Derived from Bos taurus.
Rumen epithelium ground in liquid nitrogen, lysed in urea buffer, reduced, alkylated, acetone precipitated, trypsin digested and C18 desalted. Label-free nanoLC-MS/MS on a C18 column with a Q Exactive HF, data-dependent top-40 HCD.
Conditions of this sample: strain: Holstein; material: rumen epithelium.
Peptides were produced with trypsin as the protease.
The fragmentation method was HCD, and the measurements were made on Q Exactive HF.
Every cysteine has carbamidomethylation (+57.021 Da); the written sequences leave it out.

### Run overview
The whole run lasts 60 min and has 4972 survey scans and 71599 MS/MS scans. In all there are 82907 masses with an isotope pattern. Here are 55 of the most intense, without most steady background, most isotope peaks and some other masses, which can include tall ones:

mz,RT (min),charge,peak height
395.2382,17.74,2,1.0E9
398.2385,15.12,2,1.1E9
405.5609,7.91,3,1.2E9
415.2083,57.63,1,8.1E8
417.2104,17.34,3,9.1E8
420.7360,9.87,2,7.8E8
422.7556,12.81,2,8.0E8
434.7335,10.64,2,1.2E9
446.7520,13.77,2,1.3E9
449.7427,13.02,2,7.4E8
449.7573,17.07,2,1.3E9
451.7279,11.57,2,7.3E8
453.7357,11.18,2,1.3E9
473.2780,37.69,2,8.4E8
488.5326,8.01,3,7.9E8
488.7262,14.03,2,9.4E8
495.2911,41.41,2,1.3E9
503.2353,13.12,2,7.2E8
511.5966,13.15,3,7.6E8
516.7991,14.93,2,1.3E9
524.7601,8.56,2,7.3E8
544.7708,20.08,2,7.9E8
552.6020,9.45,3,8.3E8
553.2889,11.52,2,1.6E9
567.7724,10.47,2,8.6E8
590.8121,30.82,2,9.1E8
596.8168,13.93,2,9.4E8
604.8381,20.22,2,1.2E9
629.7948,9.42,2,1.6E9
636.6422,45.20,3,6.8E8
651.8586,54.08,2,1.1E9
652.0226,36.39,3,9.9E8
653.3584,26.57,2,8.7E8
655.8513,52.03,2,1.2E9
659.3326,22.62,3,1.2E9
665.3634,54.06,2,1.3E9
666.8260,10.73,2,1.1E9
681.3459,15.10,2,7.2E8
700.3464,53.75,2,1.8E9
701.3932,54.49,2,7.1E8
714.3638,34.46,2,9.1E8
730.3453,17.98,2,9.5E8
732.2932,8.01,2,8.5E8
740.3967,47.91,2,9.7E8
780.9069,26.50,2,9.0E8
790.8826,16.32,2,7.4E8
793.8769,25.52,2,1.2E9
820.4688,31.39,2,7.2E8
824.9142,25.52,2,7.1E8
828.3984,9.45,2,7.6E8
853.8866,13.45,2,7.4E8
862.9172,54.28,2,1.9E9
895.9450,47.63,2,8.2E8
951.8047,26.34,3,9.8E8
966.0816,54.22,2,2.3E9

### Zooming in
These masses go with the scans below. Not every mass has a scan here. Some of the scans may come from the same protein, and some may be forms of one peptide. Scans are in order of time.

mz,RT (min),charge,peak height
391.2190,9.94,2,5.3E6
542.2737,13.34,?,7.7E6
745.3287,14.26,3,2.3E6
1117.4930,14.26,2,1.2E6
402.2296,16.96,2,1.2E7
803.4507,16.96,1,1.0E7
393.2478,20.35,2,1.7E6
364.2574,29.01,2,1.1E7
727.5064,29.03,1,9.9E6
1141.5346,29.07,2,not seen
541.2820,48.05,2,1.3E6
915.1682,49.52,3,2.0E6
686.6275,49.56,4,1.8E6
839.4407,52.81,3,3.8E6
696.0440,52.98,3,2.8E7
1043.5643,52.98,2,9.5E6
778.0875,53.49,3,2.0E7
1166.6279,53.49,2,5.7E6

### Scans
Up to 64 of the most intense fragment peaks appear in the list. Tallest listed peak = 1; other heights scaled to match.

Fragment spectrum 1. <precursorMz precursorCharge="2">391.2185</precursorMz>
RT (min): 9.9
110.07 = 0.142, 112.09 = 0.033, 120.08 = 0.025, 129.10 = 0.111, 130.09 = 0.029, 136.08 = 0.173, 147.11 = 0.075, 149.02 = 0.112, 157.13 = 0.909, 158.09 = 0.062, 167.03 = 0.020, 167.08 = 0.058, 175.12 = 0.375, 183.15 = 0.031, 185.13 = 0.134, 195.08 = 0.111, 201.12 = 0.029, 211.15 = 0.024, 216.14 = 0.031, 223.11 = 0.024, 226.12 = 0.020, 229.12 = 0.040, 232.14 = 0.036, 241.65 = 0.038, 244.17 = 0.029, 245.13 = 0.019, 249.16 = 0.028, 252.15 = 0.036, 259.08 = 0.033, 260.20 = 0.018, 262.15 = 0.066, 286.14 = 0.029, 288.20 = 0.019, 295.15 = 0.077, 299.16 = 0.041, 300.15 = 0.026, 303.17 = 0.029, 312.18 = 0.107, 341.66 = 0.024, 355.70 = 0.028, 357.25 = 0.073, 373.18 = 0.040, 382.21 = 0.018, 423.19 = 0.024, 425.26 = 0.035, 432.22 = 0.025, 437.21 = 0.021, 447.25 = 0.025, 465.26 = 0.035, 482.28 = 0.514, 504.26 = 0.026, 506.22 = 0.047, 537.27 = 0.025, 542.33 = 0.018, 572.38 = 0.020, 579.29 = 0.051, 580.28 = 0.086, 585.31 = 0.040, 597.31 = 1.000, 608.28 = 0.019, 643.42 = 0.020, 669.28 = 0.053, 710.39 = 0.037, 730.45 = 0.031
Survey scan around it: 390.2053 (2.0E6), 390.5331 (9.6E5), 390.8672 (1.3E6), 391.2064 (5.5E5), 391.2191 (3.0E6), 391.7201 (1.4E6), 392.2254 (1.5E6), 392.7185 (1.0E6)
Assignment: AIDGIHR - 99%
Interpreted peaks:
597.31  y5
157.13  a2
482.28  y4
175.12  y1
110.07  Imm-H
185.13  b2
312.18  y2
580.28  y5-NH3
295.15  y2-NH3
158.09  y1-NH3
579.29  y5-H2O
299.16  y5^2
229.12  internal ID
241.65  y4^2
710.39  y6
425.26  y3
465.26  y4-NH3
112.09  Imm-R-NH3
201.12  internal ID-CO
355.70  y6^2
300.15  b3
423.19  internal DGIH
382.21  prec-H2O^2

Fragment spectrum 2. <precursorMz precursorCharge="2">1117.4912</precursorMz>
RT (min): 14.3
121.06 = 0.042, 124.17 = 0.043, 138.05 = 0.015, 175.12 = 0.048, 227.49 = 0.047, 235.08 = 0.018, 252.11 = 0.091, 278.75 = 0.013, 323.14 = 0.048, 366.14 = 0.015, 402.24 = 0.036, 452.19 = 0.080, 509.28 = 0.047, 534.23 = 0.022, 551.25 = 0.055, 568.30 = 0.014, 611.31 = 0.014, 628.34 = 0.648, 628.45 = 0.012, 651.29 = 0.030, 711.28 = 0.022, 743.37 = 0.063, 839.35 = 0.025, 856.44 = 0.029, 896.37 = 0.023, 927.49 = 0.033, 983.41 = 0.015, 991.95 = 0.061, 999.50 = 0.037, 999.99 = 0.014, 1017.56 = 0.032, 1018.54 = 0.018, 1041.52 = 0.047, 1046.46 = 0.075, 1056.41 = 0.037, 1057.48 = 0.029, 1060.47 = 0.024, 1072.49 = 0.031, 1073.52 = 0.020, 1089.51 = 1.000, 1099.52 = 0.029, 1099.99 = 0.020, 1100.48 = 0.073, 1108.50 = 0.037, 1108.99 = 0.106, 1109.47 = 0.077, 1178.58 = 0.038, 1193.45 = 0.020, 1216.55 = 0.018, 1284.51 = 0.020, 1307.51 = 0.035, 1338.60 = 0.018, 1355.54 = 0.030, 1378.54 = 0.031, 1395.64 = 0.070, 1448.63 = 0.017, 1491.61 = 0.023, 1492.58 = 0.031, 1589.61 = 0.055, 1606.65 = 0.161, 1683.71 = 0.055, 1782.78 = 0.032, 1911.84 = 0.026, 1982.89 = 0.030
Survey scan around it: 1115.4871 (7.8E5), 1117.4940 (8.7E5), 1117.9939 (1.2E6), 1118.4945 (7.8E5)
Assignment: NHAEVCQGCHNAIDPEVQR - 99%
Interpreted peaks:
628.34  y5
1606.65  b14
1108.99  prec-NH3^2
252.11  b2
452.19  b4
1395.64  y12
743.37  y6
991.95  y17^2
551.25  b5
1589.61  b14-NH3
1683.71  y14
175.12  y1
323.14  b3
1041.52  y9
1178.58  y10
1056.41  b9
1108.50  prec-H2O^2
402.24  y3
1307.51  b11
927.49  y8
1782.78  y15
1378.54  b12
1982.89  y17
856.44  y7
1911.84  y16
839.35  b7
1060.47  y18^2
1491.61  b13
896.37  b8
534.23  b5-NH3
711.28  b6
1193.45  b10
235.08  b2-NH3
1338.60  y11
983.41  y17-NH3^2
611.31  y5-NH3

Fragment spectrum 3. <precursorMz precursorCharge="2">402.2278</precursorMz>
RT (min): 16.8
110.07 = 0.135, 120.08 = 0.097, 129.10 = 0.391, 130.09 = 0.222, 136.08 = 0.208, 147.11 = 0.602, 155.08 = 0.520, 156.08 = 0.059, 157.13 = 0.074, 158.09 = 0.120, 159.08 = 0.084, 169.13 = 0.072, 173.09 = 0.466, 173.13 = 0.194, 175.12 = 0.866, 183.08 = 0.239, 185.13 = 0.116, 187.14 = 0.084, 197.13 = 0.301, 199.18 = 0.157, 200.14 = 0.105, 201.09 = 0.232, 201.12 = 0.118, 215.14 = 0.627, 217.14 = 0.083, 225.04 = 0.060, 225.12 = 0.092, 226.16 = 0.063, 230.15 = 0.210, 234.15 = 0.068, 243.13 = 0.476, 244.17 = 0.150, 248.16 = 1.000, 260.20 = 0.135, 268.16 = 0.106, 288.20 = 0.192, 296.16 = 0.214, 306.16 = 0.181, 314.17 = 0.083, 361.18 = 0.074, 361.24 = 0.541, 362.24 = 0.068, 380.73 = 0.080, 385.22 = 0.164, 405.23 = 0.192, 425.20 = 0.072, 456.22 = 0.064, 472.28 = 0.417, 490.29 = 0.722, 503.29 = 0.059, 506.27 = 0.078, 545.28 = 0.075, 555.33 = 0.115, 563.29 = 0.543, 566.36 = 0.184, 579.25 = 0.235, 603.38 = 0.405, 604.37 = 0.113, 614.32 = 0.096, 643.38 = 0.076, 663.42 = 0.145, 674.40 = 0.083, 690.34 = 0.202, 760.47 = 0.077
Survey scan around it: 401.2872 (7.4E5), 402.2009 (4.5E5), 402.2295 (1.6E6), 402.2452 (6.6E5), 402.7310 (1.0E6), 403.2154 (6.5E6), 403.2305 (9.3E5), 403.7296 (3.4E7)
Assignment: EALEITK - 99%
Interpreted peaks:
248.16  y2
490.29  y4
147.11  y1
361.24  y3
173.09  a2
472.28  y4-H2O
603.38  y5
129.10  y1-H2O
183.08  b2-H2O
201.09  b2
130.09  y1-NH3
296.16  b3-H2O
230.15  y2-H2O
314.17  b3
674.40  y6
425.20  b4-H2O

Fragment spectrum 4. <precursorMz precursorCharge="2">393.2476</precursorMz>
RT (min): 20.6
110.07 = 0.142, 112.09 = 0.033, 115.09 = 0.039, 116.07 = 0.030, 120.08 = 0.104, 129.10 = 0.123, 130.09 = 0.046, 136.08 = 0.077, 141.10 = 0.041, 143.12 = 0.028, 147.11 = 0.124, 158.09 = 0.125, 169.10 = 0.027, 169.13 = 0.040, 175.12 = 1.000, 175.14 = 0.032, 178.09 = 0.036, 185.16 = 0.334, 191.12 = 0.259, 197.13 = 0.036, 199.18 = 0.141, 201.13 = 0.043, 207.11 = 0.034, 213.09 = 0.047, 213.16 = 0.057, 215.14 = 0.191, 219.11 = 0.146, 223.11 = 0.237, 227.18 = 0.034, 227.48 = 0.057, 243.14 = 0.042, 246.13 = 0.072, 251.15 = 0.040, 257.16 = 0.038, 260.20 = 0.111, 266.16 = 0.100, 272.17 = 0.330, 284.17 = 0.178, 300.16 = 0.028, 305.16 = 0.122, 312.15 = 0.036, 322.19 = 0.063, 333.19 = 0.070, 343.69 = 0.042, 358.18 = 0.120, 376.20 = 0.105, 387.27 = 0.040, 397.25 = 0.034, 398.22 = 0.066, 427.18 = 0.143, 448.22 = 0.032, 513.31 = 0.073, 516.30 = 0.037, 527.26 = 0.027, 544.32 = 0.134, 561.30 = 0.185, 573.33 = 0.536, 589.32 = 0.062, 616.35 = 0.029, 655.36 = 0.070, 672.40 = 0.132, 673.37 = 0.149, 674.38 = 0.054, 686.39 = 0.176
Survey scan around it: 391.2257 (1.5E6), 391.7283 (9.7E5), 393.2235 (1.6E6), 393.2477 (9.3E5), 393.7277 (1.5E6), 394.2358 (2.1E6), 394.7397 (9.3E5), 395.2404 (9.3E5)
Assignment: LVGEIVR - 25%
Interpreted peaks:
175.12  y1
573.33  y5
185.16  a2
672.40  y6
158.09  y1-NH3
213.16  b2
387.27  y3
257.16  y2-NH3
112.09  Imm-R-NH3
300.16  internal GEI

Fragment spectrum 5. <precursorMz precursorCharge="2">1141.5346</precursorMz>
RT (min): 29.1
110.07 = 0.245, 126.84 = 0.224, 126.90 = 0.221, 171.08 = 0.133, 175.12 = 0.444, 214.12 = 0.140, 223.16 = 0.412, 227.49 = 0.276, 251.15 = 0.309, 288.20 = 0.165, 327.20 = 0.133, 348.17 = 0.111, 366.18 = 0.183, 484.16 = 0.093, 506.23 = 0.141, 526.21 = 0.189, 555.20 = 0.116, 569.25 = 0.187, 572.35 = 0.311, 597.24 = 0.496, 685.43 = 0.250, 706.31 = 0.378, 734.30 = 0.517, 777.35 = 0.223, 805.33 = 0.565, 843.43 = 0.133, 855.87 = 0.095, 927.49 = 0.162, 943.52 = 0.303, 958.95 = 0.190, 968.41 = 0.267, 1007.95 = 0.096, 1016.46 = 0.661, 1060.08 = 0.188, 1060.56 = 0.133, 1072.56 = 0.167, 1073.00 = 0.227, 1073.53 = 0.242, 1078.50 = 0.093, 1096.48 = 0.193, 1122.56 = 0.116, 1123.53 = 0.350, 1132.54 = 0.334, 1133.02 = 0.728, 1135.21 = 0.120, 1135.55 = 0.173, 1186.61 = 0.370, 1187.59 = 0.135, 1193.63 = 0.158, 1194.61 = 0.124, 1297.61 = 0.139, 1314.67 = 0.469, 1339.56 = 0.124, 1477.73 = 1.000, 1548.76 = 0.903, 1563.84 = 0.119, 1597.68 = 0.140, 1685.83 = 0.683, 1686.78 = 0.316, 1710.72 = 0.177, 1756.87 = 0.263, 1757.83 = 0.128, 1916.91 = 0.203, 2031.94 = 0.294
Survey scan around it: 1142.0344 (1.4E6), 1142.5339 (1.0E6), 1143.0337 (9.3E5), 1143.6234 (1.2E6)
Assignment: HIDCAHAYQNEEEIGQVIR - 99%
Interpreted peaks:
1477.73  y12
1548.76  y13
1133.02  prec-NH3^2
1685.83  y14
1016.46  y17^2
805.33  b7
734.30  b6
597.24  b5
1314.67  y11
175.12  y1
223.16  a2
706.31  a6
1186.61  y10
1132.54  prec-H2O^2
572.35  y5
251.15  b2
943.52  y8
2031.94  y17
968.41  b8
1756.87  y15
685.43  y6
110.07  Imm-H
1073.00  y18^2
777.35  a7
1916.91  y16
1096.48  b9
958.95  y16^2
526.21  b4
569.25  a5
366.18  b3
1710.72  b14
1072.56  y9
288.20  y2
1297.61  y11-NH3
843.43  y14^2
1339.56  b11
348.17  b3-H2O
1007.95  y17-NH3^2
855.87  b14^2
484.16  internal DCAH

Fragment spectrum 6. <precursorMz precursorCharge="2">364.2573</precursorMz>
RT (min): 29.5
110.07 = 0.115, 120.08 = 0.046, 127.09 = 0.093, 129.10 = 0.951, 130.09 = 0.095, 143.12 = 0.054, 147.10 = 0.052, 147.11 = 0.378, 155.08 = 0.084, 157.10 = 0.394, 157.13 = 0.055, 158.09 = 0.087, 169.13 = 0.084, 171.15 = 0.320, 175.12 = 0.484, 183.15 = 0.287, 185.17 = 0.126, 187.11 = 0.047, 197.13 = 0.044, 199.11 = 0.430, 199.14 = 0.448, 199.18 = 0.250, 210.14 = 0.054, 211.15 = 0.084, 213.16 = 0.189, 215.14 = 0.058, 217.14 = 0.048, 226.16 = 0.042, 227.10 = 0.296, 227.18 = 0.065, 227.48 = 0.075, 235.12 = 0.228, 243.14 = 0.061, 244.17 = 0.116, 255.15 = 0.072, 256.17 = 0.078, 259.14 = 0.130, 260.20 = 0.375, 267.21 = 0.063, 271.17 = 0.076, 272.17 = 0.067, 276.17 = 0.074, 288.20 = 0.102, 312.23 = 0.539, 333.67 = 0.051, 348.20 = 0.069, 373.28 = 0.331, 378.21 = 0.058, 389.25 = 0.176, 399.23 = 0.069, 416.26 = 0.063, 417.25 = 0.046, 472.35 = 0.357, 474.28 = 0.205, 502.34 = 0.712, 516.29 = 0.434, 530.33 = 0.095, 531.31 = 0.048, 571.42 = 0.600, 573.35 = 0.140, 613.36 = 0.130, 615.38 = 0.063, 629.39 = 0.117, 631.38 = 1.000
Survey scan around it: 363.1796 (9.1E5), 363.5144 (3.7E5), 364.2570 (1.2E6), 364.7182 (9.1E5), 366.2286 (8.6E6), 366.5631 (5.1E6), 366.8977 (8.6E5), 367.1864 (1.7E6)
Assignment: GVVVLIK - 99%
Interpreted peaks:
129.10  a2
571.42  y5
312.23  internal VVL
157.10  b2
147.11  y1
260.20  y2
472.35  y4
373.28  y3
130.09  y1-NH3
256.17  b3

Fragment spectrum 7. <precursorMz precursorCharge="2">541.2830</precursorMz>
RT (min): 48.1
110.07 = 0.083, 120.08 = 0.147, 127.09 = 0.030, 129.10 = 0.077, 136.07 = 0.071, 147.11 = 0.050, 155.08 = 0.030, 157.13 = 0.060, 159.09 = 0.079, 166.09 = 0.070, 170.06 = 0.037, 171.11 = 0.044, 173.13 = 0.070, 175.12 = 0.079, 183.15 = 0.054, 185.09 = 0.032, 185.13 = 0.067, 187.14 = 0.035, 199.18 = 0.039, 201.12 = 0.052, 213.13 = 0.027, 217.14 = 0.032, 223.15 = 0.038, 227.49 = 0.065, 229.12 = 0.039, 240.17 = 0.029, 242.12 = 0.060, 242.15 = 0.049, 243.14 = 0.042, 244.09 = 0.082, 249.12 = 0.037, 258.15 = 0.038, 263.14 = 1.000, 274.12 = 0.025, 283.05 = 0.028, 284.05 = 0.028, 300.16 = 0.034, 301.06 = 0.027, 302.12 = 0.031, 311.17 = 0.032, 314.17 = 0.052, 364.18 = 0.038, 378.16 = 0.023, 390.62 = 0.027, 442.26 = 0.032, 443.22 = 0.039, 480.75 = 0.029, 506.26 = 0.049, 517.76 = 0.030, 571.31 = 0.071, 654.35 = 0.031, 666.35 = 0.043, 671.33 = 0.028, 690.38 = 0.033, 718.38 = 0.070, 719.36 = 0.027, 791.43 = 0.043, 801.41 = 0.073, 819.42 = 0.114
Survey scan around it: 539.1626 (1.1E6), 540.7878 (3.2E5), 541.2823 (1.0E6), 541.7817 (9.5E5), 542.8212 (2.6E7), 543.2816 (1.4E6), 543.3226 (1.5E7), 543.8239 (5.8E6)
Assignment: KEALEFTPF - 99%
Interpreted peaks:
263.14  y2
120.08  Imm-F
819.42  b7
801.41  b7-H2O
571.31  b5
166.09  y1
718.38  b6
185.13  internal AL
157.13  internal AL-CO
314.17  internal EAL
791.43  a7
258.15  b2
364.18  y3
249.12  internal FT
690.38  a6
442.26  b4
311.17  b3-H2O
213.13  b4-NH3^2

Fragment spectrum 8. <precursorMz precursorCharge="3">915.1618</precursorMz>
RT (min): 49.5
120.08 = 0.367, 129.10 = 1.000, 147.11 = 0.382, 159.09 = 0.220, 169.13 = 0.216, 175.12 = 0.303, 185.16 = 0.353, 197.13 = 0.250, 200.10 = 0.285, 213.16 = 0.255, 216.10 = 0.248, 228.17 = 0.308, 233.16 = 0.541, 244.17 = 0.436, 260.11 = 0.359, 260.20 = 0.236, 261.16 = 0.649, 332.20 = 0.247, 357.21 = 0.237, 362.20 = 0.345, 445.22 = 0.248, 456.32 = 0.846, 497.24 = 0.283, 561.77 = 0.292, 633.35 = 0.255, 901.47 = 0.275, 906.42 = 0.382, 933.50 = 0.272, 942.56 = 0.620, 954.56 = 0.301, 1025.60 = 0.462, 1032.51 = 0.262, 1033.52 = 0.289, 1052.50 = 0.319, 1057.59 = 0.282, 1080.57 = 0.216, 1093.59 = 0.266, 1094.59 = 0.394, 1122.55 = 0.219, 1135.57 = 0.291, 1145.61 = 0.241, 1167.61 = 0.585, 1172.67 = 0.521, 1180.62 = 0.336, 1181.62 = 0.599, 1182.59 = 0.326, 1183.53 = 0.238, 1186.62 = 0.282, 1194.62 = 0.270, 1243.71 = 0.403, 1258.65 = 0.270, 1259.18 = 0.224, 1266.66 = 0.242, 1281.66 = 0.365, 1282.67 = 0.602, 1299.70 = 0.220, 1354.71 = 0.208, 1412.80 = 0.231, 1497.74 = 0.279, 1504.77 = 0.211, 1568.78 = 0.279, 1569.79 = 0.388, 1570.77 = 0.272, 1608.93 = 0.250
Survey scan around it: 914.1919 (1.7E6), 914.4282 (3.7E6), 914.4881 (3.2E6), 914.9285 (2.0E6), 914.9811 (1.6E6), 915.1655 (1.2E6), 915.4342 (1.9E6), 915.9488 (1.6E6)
Assignment: VKEWVNQNHPVLLEDPVLSAISQK - 90%
Interpreted peaks:
129.10  y1-H2O
942.56  y9
1282.67  y12-NH3
147.11  y1
362.20  y3
228.17  b2
1135.57  b9
1057.59  y10
1186.62  y11
901.47  b15^2
1258.65  y22^2
633.35  y6
1608.93  y15
357.21  b3
1412.80  y13
159.09  Imm-W
1299.70  y12

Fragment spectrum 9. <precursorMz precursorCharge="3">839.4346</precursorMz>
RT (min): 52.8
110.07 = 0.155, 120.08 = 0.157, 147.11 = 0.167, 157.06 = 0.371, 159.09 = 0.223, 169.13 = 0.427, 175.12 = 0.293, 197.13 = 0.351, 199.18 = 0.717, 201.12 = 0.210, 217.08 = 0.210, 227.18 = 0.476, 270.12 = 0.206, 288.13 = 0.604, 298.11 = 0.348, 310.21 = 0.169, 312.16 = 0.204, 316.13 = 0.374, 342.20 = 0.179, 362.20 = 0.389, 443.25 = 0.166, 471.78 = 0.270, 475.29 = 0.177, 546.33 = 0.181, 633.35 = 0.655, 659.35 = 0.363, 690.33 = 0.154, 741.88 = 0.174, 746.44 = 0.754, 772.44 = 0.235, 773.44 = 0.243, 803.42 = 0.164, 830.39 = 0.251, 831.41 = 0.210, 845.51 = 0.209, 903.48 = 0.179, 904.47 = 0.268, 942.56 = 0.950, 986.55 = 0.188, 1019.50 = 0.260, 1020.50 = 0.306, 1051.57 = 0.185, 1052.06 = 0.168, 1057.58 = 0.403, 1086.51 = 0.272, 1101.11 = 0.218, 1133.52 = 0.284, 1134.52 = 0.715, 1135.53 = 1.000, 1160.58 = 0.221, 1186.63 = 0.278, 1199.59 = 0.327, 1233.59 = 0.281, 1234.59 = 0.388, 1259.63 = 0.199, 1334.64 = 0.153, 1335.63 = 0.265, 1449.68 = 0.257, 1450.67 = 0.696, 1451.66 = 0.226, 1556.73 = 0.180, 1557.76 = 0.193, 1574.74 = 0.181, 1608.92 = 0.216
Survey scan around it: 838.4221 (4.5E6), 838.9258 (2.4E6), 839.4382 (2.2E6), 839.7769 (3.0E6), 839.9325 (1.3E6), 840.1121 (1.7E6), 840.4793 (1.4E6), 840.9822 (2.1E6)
Relative to scan 8, the neutral mass is about 227.18 Da lighter. The peaks in common include scan 8's y1, y3, y6, y9, y10, y11 and y15.
Assignment: EWVNQNHPVLLEDPVLSAISQK - 90%
Interpreted peaks:
942.56  y9
746.44  y7
633.35  y6
288.13  a2
1057.58  y10
362.20  y3
316.13  b2
298.11  b2-H2O
1199.59  b10-H2O
1186.63  y11
1086.51  b9-H2O
471.78  y9^2
159.09  Imm-W
1101.11  y20^2
1608.92  y15
845.51  y8
312.16  internal DPV
1557.76  b13-NH3
1051.57  y19^2
1574.74  b13
546.33  y5
1556.73  b13-H2O
475.29  y4
310.21  internal PVL
147.11  y1
110.07  Imm-H
Likely also present: LLDTVDDMLANDIAR/2 at m/z 837.92, with y1 175.12, b2 227.18, b3 342.20, b4 443.25, y6 659.35, y7 772.44

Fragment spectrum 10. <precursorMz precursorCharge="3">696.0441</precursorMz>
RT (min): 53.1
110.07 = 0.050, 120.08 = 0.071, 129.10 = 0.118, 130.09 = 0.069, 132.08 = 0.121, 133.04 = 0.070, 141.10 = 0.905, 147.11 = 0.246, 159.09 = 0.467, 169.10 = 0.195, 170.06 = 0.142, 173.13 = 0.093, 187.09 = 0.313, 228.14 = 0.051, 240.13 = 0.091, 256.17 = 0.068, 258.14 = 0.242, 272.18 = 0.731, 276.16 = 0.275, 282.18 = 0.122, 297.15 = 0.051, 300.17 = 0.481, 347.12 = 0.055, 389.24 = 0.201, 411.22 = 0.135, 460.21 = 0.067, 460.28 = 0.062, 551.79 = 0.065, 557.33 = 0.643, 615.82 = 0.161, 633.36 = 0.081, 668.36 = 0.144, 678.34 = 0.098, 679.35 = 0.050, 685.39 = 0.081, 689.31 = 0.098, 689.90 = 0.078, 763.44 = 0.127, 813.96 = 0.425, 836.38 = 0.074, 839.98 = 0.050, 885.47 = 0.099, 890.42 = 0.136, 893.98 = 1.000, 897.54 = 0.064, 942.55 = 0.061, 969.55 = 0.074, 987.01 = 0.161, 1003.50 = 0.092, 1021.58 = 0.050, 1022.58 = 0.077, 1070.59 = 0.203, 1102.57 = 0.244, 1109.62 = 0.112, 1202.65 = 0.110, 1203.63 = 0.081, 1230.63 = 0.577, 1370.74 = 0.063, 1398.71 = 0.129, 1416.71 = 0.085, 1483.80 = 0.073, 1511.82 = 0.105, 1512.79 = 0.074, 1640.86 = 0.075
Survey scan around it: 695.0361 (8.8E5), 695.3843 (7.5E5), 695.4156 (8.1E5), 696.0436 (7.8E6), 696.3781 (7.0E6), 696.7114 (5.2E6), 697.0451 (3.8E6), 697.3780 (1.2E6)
Assignment: LWCTFLRPDLVQPALEK - 99%
Interpreted peaks:
893.98  y15^2
141.10  internal PA-CO
272.18  a2
557.33  y5
300.17  b2
159.09  Imm-W
813.96  y14^2
276.16  y2
147.11  y1
258.14  y2-H2O
389.24  y3
169.10  internal PA
987.01  y16^2
668.36  y6-NH3
411.22  internal PALE
763.44  y13^2
282.18  internal PAL
129.10  y1-H2O
1109.62  y10
885.47  y15-NH3^2
685.39  y6
633.36  y11^2
689.90  y12^2
120.08  Imm-F
133.04  Imm-C(cam)
130.09  y1-NH3
460.21  b3
897.54  y8
460.28  y4
347.12  internal WC
297.15  internal QPA

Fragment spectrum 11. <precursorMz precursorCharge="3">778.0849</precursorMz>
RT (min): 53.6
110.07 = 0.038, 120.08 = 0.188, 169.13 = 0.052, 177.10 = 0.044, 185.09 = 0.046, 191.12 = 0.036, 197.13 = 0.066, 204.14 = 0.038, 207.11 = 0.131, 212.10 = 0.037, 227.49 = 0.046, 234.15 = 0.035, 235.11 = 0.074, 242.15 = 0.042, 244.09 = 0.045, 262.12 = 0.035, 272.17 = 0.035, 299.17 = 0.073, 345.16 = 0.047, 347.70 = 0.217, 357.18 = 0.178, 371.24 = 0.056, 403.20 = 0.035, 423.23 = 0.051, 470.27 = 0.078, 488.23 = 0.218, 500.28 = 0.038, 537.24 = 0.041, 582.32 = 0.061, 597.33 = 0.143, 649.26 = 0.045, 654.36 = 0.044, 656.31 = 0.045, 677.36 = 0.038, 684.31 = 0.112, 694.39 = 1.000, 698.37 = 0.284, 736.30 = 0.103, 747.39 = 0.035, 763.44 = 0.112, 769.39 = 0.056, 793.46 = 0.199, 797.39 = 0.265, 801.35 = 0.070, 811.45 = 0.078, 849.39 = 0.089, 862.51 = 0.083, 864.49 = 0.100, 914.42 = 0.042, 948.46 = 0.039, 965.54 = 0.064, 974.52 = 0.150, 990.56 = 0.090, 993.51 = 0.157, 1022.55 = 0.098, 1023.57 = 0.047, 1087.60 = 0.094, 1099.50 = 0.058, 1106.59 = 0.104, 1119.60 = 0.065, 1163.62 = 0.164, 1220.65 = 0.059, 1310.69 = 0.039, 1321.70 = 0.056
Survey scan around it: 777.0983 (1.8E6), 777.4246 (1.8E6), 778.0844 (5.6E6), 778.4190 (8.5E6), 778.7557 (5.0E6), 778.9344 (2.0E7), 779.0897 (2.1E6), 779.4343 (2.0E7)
Assignment: LNDGHFIPVLGFGTAVPPEVPR - 99%
Interpreted peaks:
694.39  y6
797.39  b7
347.70  y6^2
793.46  y7
120.08  Imm-F
1163.62  b11
993.51  b9
597.33  y5
684.31  b6
1106.59  b10
864.49  y8
1022.55  y10
299.17  y5^2
197.13  internal PV
965.54  y9
582.32  b11^2
1321.70  y13-H2O
769.39  a7
371.24  y3
169.13  internal PV-CO
423.23  internal VPPE
656.31  a6
537.24  b5
1310.69  b12
677.36  y6-NH3
500.28  y4
110.07  Imm-H
272.17  y2
262.12  internal GFG
Likely also present: LDQLIYIPLPDEK/2 at m/z 778.94, with b3 357.18, y4 488.23, y6 698.37, y7 811.45, y8 974.52, y9 1087.60

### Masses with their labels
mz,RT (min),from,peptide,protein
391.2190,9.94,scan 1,AIDGIHR,a variant or close relative of NADP-dependent oxidoreductase domain-containing protein (A0ABI0NIP5)
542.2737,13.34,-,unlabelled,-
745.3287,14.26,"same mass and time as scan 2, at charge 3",NHAEVCQGCHNAIDPEVQR,TES
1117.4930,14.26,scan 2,NHAEVCQGCHNAIDPEVQR,TES
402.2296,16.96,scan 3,EALEITK,NADP-dependent oxidoreductase domain-containing protein (A0ABI0NIP5)
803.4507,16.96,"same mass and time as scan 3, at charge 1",EALEITK,NADP-dependent oxidoreductase domain-containing protein (A0ABI0NIP5)
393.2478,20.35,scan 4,LVGEIVR (only a guess),"NME3, if the peptide is right"
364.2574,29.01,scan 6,GVVVLIK,a variant or close relative of NADP-dependent oxidoreductase domain-containing protein (A0ABI0NIP5)
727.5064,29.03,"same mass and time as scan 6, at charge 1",GVVVLIK,a variant or close relative of NADP-dependent oxidoreductase domain-containing protein (A0ABI0NIP5)
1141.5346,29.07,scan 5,HIDCAHAYQNEEEIGQVIR,a variant or close relative of NADP-dependent oxidoreductase domain-containing protein (A0ABI0NIP5)
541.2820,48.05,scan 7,KEALEFTPF,a variant or close relative of NADP-dependent oxidoreductase domain-containing protein (A0ABI0NIP5)
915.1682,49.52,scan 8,VKEWVNQNHPVLLEDPVLSAISQK,a variant or close relative of NADP-dependent oxidoreductase domain-containing protein (A0ABI0NIP5)
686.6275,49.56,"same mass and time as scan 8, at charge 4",VKEWVNQNHPVLLEDPVLSAISQK,a variant or close relative of NADP-dependent oxidoreductase domain-containing protein (A0ABI0NIP5)
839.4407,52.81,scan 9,EWVNQNHPVLLEDPVLSAISQK,a variant or close relative of NADP-dependent oxidoreductase domain-containing protein (A0ABI0NIP5)
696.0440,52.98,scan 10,LWCTFLRPDLVQPALEK,a variant or close relative of NADP-dependent oxidoreductase domain-containing protein (A0ABI0NIP5)
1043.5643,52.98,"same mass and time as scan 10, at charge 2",LWCTFLRPDLVQPALEK,a variant or close relative of NADP-dependent oxidoreductase domain-containing protein (A0ABI0NIP5)
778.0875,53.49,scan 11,LNDGHFIPVLGFGTAVPPEVPR,a variant or close relative of NADP-dependent oxidoreductase domain-containing protein (A0ABI0NIP5)
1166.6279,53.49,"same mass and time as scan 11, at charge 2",LNDGHFIPVLGFGTAVPPEVPR,a variant or close relative of NADP-dependent oxidoreductase domain-containing protein (A0ABI0NIP5)

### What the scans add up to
- Scans 1, 3, 5, 6, 7, 8, 9, 10 and 11: 9 peptides of NADP-dependent oxidoreductase domain-containing protein (LOC538060, A0ABI0NIP5) or of its close relatives.